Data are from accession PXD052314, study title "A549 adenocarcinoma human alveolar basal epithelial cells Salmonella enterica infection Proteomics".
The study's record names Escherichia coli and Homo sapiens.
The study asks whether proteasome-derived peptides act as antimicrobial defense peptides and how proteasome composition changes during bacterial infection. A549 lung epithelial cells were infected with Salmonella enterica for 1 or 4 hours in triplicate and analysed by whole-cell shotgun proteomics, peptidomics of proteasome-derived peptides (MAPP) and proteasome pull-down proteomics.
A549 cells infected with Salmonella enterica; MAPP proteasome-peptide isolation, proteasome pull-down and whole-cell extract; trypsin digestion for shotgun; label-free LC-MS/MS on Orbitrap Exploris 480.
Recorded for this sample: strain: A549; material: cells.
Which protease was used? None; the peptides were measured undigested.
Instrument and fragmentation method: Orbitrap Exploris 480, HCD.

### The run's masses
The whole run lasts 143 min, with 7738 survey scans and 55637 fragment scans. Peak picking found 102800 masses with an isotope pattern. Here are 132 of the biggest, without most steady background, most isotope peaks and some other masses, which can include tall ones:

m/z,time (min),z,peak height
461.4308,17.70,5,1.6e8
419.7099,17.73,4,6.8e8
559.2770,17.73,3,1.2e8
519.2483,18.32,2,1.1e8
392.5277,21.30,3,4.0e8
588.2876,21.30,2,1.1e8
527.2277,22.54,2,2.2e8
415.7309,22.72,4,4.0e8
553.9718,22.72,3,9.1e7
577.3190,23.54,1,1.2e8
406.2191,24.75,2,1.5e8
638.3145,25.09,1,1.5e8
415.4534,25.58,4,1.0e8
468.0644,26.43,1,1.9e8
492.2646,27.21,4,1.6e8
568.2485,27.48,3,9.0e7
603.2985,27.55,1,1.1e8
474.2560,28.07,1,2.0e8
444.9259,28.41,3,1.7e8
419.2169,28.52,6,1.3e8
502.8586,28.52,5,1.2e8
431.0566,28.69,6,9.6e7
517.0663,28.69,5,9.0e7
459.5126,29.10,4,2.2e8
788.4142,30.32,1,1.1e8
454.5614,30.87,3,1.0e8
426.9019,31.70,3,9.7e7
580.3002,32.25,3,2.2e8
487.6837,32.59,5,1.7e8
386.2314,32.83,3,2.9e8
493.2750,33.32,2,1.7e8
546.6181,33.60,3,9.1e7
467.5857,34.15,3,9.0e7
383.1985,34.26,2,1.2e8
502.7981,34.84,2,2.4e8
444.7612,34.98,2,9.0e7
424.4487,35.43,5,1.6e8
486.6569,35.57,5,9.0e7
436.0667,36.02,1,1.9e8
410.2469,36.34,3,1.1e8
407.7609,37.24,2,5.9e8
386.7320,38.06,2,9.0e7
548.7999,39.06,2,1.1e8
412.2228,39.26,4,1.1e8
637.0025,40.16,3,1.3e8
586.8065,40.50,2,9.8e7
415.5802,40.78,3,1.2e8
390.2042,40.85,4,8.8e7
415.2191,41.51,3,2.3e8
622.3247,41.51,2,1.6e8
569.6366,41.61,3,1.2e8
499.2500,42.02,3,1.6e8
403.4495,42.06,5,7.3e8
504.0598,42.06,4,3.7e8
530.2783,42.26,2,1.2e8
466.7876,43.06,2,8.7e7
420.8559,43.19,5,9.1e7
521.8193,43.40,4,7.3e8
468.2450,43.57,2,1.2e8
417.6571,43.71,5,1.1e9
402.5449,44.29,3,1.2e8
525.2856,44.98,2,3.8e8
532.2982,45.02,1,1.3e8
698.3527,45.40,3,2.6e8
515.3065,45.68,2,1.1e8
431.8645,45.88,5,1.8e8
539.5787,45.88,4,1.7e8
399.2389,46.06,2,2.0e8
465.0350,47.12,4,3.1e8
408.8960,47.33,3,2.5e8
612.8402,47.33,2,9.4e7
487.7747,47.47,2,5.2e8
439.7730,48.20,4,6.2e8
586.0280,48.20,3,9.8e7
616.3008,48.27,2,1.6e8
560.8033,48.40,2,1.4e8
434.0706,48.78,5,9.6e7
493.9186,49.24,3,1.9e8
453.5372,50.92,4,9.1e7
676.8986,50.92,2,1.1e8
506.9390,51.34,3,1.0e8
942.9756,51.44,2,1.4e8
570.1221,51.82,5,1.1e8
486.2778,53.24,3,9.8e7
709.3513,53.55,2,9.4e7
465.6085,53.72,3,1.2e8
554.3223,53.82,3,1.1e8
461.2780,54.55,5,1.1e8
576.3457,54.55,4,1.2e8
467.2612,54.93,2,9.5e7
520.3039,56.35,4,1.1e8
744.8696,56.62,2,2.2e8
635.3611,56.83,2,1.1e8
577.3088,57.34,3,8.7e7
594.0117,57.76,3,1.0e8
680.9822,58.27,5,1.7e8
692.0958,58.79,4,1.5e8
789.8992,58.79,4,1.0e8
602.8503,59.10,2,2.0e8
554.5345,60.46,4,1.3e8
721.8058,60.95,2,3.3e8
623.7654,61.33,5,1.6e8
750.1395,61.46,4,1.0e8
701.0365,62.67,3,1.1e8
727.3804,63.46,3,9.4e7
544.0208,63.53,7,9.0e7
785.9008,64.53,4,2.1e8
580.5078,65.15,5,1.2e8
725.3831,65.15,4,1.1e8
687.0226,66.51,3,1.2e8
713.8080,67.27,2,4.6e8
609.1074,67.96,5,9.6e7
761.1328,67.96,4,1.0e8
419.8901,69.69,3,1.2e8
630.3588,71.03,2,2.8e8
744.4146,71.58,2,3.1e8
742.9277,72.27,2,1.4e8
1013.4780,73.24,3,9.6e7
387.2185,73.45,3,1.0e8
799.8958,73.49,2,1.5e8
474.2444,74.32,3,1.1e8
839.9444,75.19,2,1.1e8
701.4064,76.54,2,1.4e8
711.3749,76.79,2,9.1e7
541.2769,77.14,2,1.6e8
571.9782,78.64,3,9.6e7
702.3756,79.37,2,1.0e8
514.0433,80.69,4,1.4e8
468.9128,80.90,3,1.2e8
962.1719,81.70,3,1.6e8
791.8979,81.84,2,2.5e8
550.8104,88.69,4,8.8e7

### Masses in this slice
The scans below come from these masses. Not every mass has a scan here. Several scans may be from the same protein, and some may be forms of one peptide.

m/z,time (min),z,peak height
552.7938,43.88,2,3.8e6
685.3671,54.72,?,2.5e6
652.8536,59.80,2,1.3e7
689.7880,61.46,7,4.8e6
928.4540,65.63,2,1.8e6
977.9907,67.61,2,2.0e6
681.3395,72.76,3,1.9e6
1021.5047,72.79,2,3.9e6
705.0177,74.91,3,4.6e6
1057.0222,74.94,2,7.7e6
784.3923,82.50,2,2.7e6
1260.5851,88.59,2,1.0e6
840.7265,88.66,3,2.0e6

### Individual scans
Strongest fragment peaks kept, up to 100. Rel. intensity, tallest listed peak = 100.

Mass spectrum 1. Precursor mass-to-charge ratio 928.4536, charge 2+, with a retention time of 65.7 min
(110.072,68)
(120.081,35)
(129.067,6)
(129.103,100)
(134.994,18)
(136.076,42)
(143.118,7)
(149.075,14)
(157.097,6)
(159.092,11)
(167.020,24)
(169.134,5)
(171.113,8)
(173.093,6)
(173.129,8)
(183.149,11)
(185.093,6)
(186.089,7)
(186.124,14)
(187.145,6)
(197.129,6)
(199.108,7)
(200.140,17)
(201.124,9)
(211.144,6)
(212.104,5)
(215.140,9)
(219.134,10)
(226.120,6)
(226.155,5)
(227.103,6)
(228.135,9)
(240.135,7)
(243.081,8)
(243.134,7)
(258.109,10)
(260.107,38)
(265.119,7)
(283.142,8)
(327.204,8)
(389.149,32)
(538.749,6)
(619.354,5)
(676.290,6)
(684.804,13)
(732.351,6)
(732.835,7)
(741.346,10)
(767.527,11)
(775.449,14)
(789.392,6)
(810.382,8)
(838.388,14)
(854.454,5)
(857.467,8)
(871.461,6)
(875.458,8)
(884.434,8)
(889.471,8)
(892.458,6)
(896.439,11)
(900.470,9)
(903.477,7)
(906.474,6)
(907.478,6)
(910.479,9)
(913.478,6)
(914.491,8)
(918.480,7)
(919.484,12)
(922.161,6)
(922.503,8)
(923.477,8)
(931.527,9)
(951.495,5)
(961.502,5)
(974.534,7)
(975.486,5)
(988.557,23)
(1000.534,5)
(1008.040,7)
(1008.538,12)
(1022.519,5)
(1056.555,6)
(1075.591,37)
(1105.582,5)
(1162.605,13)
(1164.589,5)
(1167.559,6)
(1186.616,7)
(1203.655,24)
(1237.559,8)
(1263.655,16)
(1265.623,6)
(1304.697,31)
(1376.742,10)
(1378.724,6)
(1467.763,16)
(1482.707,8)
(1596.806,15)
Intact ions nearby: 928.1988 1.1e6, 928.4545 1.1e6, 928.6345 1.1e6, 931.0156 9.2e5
Assignment: MQEYTQSGGVRPFGVSL
P(correct): 99%
Competing matches: none found
Assigned peaks:
mz,ion
219.134,y2
775.449,y7
988.557,y10
1075.591,y11
1203.655,y12
1304.697,y13
1467.763,y14
1596.806,y15
260.107,b2
389.149,b3
1237.559,b11
741.346,b13++
201.124,y2-H2O
1186.616,y12-NH3
243.081,b2-NH3
732.835,b13-NH3++
810.382,b15-H2O++
120.081,imm F
136.076,imm Y

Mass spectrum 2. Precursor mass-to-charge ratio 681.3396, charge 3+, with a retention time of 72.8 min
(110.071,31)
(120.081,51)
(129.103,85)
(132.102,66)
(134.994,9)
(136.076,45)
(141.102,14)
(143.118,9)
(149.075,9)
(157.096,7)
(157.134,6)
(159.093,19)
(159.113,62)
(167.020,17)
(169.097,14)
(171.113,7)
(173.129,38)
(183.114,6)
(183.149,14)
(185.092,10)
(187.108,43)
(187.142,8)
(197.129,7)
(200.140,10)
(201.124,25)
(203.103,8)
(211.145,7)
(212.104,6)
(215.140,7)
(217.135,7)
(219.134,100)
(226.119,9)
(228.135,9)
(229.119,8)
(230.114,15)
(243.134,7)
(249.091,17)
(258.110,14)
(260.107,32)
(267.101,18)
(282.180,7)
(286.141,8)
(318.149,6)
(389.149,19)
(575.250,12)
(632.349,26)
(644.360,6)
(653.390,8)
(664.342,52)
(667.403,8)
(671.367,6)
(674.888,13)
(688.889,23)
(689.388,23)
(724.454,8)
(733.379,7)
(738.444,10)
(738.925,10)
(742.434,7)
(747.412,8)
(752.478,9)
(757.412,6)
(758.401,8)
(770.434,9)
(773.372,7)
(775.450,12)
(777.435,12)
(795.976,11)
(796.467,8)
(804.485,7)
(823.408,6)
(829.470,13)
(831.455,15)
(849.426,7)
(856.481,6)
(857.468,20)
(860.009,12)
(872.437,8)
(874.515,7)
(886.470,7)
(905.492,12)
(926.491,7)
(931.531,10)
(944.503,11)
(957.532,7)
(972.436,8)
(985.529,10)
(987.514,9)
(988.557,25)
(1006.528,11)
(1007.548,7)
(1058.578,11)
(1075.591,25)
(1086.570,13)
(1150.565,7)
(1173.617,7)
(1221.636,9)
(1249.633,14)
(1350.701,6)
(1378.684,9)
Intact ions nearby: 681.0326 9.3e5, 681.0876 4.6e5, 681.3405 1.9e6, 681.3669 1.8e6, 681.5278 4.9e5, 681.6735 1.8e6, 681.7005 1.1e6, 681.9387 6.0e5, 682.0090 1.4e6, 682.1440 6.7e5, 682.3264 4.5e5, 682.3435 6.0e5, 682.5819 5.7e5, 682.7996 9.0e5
Against scan 1, the neutral mass is about 186.10 Da heavier. The peaks in common include that scan's y2, y7, y10 and y11. Shifted by that mass: that scan's b3 to 575.250 (b5 here).
Assignment: SVMQEYTQSGGVRPFGVSL
P(correct): 99%
Competing matches: none found
Assigned peaks:
mz,ion
132.102,y1
219.134,y2
775.450,y7
874.515,y8
931.531,y9
988.557,y10
1075.591,y11
187.108,b2
318.149,b3
575.250,b5
201.124,y2-H2O
169.097,b2-H2O
159.113,a2
389.149,internal MQE
120.081,imm F
136.076,imm Y

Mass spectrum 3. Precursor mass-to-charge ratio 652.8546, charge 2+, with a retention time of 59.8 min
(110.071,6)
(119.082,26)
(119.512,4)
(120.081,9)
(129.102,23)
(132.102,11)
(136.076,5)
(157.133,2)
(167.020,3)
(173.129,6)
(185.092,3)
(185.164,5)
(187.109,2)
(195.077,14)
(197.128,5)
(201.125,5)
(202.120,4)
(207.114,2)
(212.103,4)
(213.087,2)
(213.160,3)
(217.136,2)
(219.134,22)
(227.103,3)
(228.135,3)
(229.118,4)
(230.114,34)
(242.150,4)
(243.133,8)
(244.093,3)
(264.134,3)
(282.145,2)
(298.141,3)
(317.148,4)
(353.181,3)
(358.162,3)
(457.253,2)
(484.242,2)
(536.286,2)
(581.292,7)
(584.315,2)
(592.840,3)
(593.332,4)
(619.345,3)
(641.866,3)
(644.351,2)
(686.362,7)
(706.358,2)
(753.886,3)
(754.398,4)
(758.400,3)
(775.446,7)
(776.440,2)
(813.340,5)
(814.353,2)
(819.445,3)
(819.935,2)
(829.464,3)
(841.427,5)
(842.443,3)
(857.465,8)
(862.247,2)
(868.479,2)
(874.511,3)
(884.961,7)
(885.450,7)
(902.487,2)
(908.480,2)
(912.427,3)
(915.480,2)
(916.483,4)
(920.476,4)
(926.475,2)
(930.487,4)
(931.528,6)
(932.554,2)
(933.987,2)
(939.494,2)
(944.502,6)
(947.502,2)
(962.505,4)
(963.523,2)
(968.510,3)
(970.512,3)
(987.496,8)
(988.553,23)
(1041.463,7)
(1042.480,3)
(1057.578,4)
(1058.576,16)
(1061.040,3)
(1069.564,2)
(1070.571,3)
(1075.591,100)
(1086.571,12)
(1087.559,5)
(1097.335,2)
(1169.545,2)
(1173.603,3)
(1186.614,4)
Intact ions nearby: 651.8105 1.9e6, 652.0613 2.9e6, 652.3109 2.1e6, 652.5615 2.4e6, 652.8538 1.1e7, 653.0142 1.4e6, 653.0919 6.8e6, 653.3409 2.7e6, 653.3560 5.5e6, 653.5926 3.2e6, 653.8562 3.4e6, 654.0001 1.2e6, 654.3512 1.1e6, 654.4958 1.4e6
Against scan 1, this peptide measures about 551.20 Da lighter. The peaks in common include scan 1's y2, y7, y10 and y11. Shifted by that mass: that scan's b11 to 686.362 (b7 here).
Assignment: TQSGGVRPFGVSL
P(correct): 99%
Competing matches: none found
Assigned peaks:
mz,ion
132.102,y1
219.134,y2
619.345,y6
775.446,y7
874.511,y8
931.528,y9
988.553,y10
1075.591,y11
230.114,b2
317.148,b3
686.362,b7
930.487,b9
987.496,b10
1086.571,b11
1173.603,b12
201.125,y2-H2O
1057.578,y11-H2O
1186.614,y12-NH3
212.103,b2-H2O
213.087,b2-NH3
202.120,a2
902.487,a9
1058.576,a11
187.109,internal VS
120.081,imm F

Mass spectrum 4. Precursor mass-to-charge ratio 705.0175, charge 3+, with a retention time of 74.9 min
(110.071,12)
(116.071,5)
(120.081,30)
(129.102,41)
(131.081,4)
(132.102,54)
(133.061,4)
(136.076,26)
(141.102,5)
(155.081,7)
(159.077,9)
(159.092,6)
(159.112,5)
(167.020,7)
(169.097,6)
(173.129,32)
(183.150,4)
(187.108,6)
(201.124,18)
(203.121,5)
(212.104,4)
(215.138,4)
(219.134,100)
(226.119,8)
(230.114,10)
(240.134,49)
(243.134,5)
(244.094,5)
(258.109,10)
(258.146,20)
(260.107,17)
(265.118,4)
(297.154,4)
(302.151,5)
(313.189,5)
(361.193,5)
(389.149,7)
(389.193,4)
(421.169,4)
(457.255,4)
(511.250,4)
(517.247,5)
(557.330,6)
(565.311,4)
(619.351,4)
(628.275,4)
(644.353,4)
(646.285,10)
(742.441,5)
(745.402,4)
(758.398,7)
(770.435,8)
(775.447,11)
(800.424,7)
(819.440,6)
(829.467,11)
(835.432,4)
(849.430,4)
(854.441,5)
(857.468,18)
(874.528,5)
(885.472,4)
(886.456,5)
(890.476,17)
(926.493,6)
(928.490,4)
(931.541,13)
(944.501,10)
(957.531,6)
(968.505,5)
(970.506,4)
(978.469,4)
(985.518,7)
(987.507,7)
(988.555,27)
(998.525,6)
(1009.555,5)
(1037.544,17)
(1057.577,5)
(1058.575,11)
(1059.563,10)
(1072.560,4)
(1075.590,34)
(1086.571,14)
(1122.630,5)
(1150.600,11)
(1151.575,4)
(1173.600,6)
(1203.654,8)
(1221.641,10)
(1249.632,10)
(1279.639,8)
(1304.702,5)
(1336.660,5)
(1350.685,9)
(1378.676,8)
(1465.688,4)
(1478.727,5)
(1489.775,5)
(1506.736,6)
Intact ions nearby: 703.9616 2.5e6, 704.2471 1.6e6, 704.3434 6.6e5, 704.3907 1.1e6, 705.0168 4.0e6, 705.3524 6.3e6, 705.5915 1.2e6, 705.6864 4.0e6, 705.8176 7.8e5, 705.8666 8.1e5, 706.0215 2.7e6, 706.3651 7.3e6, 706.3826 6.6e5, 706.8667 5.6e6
Against scan 2, this peptide measures about 71.03 Da heavier. Recurring here: that scan's y1, y2, y7, y8, y9, y10 and y11. Shifted by that mass: scan 2's b2 to 258.146 (b3 here), b5 to 646.285 (b6 here).
Assignment: ASVMQEYTQSGGVRPFGVSL
P(correct): 99%
Competing matches: none found
Assigned peaks:
mz,ion
132.102,y1
219.134,y2
619.351,y6
775.447,y7
874.528,y8
931.541,y9
988.555,y10
1075.590,y11
1203.654,y12
1304.702,y13
159.077,b2
258.146,b3
517.247,b5
646.285,b6
201.124,y2-H2O
1057.577,y11-H2O
1058.575,y11-NH3
240.134,b3-H2O
628.275,b6-H2O
131.081,a2
159.112,internal SV-CO
169.097,internal SV-H2O
187.108,internal SV
212.104,internal TQ-H2O
230.114,internal TQ
258.109,internal QE
260.107,internal MQ
265.118,internal YT
302.151,internal PFG
389.149,internal MQE
120.081,imm F
136.076,imm Y

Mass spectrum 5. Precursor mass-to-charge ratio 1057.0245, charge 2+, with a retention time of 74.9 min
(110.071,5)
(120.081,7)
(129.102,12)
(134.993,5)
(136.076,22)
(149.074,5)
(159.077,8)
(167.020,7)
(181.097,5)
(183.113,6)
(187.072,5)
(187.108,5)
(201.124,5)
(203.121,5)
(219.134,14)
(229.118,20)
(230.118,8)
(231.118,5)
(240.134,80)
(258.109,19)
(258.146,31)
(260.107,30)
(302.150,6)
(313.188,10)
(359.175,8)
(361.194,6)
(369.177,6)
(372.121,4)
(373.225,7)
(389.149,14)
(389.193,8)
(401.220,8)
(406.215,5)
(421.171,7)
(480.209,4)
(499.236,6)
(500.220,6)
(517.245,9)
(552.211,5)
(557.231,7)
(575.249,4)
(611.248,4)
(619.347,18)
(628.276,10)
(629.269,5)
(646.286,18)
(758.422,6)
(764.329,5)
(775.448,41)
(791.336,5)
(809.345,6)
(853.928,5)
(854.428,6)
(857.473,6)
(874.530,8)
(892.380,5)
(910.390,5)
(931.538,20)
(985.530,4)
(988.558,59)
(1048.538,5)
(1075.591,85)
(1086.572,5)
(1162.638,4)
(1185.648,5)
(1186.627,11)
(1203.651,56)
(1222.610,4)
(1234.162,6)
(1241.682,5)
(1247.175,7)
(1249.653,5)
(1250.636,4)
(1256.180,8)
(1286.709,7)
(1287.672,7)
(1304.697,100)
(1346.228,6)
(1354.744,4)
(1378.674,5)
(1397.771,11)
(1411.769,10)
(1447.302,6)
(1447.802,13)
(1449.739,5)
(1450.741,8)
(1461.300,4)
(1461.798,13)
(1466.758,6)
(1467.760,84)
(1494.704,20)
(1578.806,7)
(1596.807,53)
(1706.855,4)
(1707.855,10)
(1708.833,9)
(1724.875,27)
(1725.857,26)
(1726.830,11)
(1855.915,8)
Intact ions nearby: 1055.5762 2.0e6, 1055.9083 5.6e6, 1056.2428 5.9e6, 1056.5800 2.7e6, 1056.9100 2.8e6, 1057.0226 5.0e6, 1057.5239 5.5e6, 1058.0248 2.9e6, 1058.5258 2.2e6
The same neutral mass as scan 4, in a different charge state and at about the same time. Shared peaks include scan 4's y2, y6, y7, y9, y10, y11, y12 and y13.
Assignment: ASVMQEYTQSGGVRPFGVSL
P(correct): 99%
Competing matches: none found
Assigned peaks:
mz,ion
219.134,y2
619.347,y6
775.448,y7
931.538,y9
988.558,y10
1075.591,y11
1203.651,y12
1304.697,y13
1467.760,y14
1596.807,y15
1724.875,y16
1855.915,y17
159.077,b2
258.146,b3
517.245,b5
646.286,b6
809.345,b7
1494.704,b14
201.124,y2-H2O
758.422,y7-NH3
1185.648,y12-H2O
1186.627,y12-NH3
1287.672,y13-NH3
1449.739,y14-H2O
1450.741,y14-NH3
1578.806,y15-H2O
1706.855,y16-H2O
853.928,y16-H2O++
854.428,y16-NH3++
240.134,b3-H2O
499.236,b5-H2O
500.220,b5-NH3
628.276,b6-H2O
791.336,b7-H2O
892.380,b8-H2O
187.108,internal SV
203.121,internal VM-CO
231.118,internal VM
258.109,internal QE
260.107,internal MQ
302.150,internal PFG
359.175,internal VMQ
389.149,internal MQE
401.220,internal PFGV
421.171,internal QEY
480.209,internal YTQS
552.211,internal MQEY
120.081,imm F
136.076,imm Y

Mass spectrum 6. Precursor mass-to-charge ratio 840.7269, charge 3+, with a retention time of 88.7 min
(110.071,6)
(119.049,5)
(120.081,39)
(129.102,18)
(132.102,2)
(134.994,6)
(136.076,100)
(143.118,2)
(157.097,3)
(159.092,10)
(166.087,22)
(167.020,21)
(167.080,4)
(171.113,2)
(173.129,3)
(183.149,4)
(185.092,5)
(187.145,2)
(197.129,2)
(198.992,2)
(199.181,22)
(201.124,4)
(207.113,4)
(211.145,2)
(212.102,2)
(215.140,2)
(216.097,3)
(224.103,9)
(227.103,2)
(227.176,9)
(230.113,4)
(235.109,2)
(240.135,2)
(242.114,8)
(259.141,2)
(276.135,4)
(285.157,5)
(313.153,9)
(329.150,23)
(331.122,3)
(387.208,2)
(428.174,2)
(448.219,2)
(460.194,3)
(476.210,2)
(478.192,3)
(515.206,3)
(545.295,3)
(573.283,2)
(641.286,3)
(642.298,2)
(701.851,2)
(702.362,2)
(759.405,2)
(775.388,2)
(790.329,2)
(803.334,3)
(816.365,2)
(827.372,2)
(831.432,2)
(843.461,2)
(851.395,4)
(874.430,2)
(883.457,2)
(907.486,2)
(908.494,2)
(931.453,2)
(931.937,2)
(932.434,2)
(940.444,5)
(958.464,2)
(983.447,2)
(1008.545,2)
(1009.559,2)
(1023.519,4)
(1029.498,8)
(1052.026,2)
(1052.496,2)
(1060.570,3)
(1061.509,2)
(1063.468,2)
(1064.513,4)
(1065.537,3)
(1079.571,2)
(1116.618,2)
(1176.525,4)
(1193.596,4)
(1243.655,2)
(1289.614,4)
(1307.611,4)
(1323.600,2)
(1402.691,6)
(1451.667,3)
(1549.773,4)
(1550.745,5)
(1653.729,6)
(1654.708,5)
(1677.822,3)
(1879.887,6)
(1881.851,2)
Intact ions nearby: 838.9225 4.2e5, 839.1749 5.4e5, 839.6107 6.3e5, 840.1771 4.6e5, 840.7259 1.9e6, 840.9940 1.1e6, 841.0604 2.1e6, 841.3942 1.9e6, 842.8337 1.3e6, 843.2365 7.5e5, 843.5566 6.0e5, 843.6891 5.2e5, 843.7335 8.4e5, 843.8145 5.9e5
Assignment: LICGWNEGRPYLFQSDPSGAYF
P(correct): 99%
Competing matches: none found
Assigned peaks:
mz,ion
166.087,y1
329.150,y2
641.286,y6
227.176,b2
387.208,b4
573.283,b5
816.365,b7
1029.498,b9
1289.614,b11
1402.691,b12
701.851,b12++
1549.773,b13
775.388,b13++
1677.822,b14
1879.887,b16
940.444,b16++
874.430,b15-NH3++
931.453,b16-H2O++
931.937,b16-NH3++
1052.496,b19-NH3++
199.181,a2
545.295,a5
157.097,internal PS-CO
167.080,internal PS-H2O
185.092,internal PS
207.113,internal AY-CO
216.097,internal QS
224.103,internal PSG-H2O
235.109,internal AY
242.114,internal PSG
276.135,internal FQ
313.153,internal PSGA
478.192,internal FQSD
120.081,imm F
136.076,imm Y
159.092,imm W
932.434,b16-NH3++ M+1

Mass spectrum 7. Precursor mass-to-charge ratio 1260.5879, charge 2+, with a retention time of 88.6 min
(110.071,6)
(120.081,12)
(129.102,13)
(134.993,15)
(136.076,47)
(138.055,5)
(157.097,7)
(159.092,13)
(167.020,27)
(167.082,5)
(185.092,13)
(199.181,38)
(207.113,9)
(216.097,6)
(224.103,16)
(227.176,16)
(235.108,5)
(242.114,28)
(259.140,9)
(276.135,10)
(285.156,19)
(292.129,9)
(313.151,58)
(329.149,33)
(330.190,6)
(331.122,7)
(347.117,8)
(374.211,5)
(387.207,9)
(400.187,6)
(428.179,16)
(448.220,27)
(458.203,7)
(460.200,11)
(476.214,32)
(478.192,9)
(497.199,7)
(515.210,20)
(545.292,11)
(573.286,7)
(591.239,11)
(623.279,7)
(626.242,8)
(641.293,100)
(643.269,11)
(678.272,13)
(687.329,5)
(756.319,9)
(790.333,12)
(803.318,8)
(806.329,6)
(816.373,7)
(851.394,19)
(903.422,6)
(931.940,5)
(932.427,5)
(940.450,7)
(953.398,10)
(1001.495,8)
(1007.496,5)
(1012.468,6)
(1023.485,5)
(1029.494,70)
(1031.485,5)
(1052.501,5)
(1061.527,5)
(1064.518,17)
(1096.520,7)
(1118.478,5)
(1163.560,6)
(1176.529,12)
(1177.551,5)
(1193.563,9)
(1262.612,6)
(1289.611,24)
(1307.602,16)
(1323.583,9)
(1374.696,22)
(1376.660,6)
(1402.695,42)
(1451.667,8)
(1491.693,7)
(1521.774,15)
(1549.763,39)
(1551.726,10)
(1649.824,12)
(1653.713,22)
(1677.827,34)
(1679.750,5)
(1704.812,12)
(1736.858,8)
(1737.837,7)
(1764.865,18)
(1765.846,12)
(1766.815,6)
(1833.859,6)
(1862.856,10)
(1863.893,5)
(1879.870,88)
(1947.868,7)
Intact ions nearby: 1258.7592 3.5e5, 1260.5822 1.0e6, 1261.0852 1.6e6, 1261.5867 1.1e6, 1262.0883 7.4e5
Same neutral mass as scan 6, in a different charge state and at about the same time. The peaks in common include scan 6's b11, b12, b13, b14, b16, b16++, y2 and y6.
Assignment: LICGWNEGRPYLFQSDPSGAYF
P(correct): 99%
Competing matches: none found
Assigned peaks:
mz,ion
329.149,y2
400.187,y3
641.293,y6
756.319,y7
1118.478,y10
1491.693,y13
1704.812,y15
1833.859,y16
1947.868,y17
227.176,b2
330.190,b3
387.207,b4
573.286,b5
687.329,b6
816.373,b7
1029.494,b9
1289.611,b11
1402.695,b12
1549.763,b13
1677.827,b14
1764.865,b15
1879.870,b16
940.450,b16++
1096.520,b20++
623.279,y6-H2O
953.398,y9-H2O
1012.468,b9-NH3
1862.856,b16-NH3
931.940,b16-NH3++
1023.485,b18-H2O++
199.181,a2
545.292,a5
1001.495,a9
1374.696,a12
1521.774,a13
1649.824,a14
1736.858,a15
157.097,internal PS-CO
167.082,internal PS-H2O
185.092,internal PS
207.113,internal AY-CO
216.097,internal QS
224.103,internal PSG-H2O
235.108,internal AY
242.114,internal PSG
276.135,internal FQ
292.129,internal GAY
313.151,internal PSGA
347.117,internal CGW
374.211,internal PYL
428.179,internal QSDP
460.200,internal ICGW
476.214,internal PSGAY
478.192,internal FQSD
120.081,imm F
136.076,imm Y
159.092,imm W

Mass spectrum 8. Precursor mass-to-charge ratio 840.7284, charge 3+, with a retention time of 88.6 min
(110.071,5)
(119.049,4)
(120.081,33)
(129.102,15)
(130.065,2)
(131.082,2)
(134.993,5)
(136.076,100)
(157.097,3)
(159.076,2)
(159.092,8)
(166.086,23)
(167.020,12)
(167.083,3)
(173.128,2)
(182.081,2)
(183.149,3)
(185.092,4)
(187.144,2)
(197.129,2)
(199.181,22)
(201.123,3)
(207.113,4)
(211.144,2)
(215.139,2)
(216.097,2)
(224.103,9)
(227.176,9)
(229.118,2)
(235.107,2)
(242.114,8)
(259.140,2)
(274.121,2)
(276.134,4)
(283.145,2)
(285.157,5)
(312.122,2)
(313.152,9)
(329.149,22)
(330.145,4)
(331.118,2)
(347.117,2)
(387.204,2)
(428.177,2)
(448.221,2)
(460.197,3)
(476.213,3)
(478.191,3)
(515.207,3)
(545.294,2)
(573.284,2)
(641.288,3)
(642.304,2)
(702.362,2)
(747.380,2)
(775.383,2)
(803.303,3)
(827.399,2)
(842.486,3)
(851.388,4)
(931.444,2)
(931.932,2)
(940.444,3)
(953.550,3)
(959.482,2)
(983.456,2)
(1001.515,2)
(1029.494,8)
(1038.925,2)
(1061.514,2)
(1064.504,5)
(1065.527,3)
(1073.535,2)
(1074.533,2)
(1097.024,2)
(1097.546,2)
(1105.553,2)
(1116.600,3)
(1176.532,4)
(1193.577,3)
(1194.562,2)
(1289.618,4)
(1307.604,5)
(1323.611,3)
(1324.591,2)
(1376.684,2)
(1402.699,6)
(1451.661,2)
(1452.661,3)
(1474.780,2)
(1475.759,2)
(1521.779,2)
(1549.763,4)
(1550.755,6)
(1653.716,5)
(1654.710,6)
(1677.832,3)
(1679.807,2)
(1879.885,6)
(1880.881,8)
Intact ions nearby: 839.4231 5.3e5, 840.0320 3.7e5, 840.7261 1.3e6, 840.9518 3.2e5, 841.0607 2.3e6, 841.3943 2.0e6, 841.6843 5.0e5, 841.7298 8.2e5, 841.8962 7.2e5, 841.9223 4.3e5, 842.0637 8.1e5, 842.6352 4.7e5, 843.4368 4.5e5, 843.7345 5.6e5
Same neutral mass as scan 7, in a different charge state and at about the same time. Shared peaks include scan 7's b11, b12, b13, b14, b16, b16++, y2 and y6.
Assignment: LICGWNEGRPYLFQSDPSGAYF
P(correct): 99%
Competing matches: none found
Assigned peaks:
mz,ion
166.086,y1
329.149,y2
641.288,y6
227.176,b2
387.204,b4
573.284,b5
1029.494,b9
1289.618,b11
1402.699,b12
1549.763,b13
775.383,b13++
1677.832,b14
1879.885,b16
940.444,b16++
931.444,b16-H2O++
931.932,b16-NH3++
199.181,a2
545.294,a5
157.097,internal PS-CO
167.083,internal PS-H2O
185.092,internal PS
207.113,internal AY-CO
216.097,internal QS
224.103,internal PSG-H2O
235.107,internal AY
242.114,internal PSG
274.121,internal ICG
276.134,internal FQ
313.152,internal PSGA
347.117,internal CGW
428.177,internal QSDP
476.213,internal PSGAY
478.191,internal FQSD
120.081,imm F
136.076,imm Y
159.092,imm W
1550.755,b13 M+1
1880.881,b16 M+1

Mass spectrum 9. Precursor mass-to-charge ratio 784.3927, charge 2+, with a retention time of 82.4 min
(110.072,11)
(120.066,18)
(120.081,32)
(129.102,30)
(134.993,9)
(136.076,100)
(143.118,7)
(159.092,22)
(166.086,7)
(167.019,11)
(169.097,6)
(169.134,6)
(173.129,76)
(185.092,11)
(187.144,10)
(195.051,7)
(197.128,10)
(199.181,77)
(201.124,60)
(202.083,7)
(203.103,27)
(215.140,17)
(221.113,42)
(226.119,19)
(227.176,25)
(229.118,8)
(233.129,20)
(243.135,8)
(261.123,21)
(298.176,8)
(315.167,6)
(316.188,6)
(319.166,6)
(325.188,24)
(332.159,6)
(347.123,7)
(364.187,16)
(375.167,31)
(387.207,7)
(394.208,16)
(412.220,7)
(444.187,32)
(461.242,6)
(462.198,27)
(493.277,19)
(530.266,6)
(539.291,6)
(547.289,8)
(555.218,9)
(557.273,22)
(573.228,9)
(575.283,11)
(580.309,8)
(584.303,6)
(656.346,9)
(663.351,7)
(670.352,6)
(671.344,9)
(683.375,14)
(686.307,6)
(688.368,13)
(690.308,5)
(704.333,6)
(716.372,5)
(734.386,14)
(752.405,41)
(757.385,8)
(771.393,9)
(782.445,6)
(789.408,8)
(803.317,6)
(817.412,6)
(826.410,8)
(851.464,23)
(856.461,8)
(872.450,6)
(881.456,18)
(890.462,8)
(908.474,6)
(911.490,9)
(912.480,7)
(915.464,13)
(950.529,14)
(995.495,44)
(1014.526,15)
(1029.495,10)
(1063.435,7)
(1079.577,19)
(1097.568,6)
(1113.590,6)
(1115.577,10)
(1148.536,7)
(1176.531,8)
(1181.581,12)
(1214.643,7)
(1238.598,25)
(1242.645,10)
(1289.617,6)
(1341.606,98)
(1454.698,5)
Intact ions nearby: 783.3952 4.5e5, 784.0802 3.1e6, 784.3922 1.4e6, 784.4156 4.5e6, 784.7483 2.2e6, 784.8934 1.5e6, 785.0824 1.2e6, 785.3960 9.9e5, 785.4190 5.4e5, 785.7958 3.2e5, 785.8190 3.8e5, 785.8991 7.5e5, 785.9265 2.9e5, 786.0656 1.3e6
Compared with scan 6, this peptide measures about 952.39 Da lighter. The peaks in common include that scan's b2, b4, b9, b11 and y1.
Assignment: LICGWNEGRPYLF
P(correct): 99%
Competing matches: none found
Assigned peaks:
mz,ion
166.086,y1
539.291,y4
752.405,y6
881.456,y7
995.495,y8
1181.581,y9
1238.598,y10
1341.606,y11
1454.698,y12
227.176,b2
387.207,b4
1029.495,b9
1289.617,b11
199.181,a2
120.081,imm F
136.076,imm Y
159.092,imm W

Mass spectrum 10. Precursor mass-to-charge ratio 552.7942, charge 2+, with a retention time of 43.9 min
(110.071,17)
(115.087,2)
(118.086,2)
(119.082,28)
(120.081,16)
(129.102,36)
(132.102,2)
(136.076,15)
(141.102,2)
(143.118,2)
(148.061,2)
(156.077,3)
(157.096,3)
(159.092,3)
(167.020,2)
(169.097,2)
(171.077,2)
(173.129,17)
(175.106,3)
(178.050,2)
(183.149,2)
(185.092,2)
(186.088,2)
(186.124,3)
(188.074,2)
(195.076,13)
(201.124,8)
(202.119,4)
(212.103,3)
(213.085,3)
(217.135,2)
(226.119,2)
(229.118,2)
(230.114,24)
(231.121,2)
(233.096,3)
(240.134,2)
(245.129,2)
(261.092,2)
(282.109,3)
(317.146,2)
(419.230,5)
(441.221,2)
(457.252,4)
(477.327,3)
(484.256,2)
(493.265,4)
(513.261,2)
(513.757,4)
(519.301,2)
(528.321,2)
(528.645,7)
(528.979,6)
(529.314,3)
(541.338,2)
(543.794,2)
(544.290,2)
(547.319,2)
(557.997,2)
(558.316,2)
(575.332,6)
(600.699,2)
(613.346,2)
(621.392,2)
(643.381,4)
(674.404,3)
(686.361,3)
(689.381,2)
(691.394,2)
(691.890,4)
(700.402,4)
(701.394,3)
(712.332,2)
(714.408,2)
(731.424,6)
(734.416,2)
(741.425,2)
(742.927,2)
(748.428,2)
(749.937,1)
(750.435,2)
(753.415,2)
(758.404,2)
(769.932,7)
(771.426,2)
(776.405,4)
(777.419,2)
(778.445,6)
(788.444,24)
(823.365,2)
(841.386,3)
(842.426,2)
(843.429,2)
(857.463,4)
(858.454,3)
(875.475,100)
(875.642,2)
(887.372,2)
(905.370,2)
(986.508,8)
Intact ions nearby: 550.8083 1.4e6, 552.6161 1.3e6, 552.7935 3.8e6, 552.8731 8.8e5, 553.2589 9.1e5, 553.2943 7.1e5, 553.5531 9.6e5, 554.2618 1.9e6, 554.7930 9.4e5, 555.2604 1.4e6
Relative to scan 3, this peptide measures about 200.12 Da lighter. Recurring here: that scan's b2, b3 and b7. Shifted by that mass: that scan's y6 to 419.230 (y4 here), y7 to 575.332 (y5 here), y8 to 674.404 (y6 here), y9 to 731.424 (y7 here), y10 to 788.444 (y8 here).
Assignment: TQSGGVRPFGV
P(correct): 99%
Competing matches: none found
Assigned peaks:
mz,ion
118.086,y1
175.106,y2
419.230,y4
575.332,y5
674.404,y6
731.424,y7
788.444,y8
875.475,y9
230.114,b2
317.146,b3
686.361,b7
157.096,y2-H2O
857.463,y9-H2O
858.454,y9-NH3
986.508,y10-NH3
493.265,y10-H2O++
212.103,b2-H2O
213.085,b2-NH3
202.119,a2
543.794,parent-H2O++
217.135,internal PF-CO
245.129,internal PF
120.081,imm F

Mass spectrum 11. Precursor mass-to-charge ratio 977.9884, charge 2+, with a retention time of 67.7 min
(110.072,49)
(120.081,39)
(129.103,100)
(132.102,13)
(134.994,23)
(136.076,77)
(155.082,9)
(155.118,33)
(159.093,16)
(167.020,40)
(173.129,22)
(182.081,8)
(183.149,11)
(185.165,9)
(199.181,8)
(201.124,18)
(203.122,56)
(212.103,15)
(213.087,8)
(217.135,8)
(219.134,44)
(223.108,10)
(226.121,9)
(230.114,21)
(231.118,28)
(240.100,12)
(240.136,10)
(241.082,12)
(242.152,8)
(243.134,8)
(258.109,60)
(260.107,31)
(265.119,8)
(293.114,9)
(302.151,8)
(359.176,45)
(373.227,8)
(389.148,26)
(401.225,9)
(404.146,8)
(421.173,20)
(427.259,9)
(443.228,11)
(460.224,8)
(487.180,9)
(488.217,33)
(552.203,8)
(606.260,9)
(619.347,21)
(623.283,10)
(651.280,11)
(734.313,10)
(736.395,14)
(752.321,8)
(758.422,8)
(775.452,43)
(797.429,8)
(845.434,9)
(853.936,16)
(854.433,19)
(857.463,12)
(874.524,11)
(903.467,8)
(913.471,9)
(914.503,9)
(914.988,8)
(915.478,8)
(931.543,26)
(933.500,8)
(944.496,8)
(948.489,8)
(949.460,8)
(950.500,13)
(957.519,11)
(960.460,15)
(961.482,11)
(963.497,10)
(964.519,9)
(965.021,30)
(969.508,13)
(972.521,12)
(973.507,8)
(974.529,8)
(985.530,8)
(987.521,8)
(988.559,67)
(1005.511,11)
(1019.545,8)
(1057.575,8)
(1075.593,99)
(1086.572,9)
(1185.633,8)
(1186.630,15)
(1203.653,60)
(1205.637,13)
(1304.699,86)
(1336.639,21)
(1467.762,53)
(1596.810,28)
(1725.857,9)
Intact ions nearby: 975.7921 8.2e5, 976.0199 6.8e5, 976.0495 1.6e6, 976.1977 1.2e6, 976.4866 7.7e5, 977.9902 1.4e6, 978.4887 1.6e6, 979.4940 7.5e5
Relative to scan 2, this peptide measures about 87.03 Da lighter. Recurring here: that scan's y1, y2, y7, y8, y9, y10 and y11. Moved by the same mass: scan 2's b3 to 231.118 (b2 here), b5 to 488.217 (b4 here).
Assignment: VMQEYTQSGGVRPFGVSL
P(correct): 99%
Competing matches: none found
Assigned peaks:
mz,ion
132.102,y1
219.134,y2
619.347,y6
775.452,y7
874.524,y8
931.543,y9
988.559,y10
1075.593,y11
1203.653,y12
1304.699,y13
1467.762,y14
1596.810,y15
231.118,b2
359.176,b3
488.217,b4
651.280,b5
752.321,b6
1336.639,b12
201.124,y2-H2O
758.422,y7-NH3
914.503,y9-NH3
1057.575,y11-H2O
1185.633,y12-H2O
1186.630,y12-NH3
853.936,y16-H2O++
854.433,y16-NH3++
734.313,b6-H2O
203.122,a2
460.224,a4
212.103,internal TQ-H2O
230.114,internal TQ
240.100,internal QE-H2O
258.109,internal QE
260.107,internal MQ
265.119,internal YT
293.114,internal EY
302.151,internal PFG
389.148,internal MQE
421.173,internal QEY
120.081,imm F
136.076,imm Y

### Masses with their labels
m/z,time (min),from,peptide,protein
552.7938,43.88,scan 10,TQSGGVRPFGV,PSMA2
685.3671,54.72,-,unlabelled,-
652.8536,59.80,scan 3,TQSGGVRPFGVSL,PSMA2
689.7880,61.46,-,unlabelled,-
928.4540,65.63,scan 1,MQEYTQSGGVRPFGVSL,PSMA2
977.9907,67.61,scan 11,VMQEYTQSGGVRPFGVSL,PSMA2
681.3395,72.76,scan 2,SVMQEYTQSGGVRPFGVSL,PSMA2
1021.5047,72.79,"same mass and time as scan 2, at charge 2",SVMQEYTQSGGVRPFGVSL,PSMA2
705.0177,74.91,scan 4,ASVMQEYTQSGGVRPFGVSL,PSMA2
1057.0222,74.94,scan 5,ASVMQEYTQSGGVRPFGVSL,PSMA2
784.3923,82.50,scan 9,LICGWNEGRPYLF,PSMA2
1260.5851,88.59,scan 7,LICGWNEGRPYLFQSDPSGAYF,PSMA2
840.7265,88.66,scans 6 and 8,LICGWNEGRPYLFQSDPSGAYF,PSMA2

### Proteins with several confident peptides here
- Scans 1, 2, 3, 4, 5, 6, 7, 8, 9, 10 and 11: 8 peptides of Proteasome subunit alpha type-2 (PSMA2, P25787). These scans cover residues 115-156 of its 234 residues.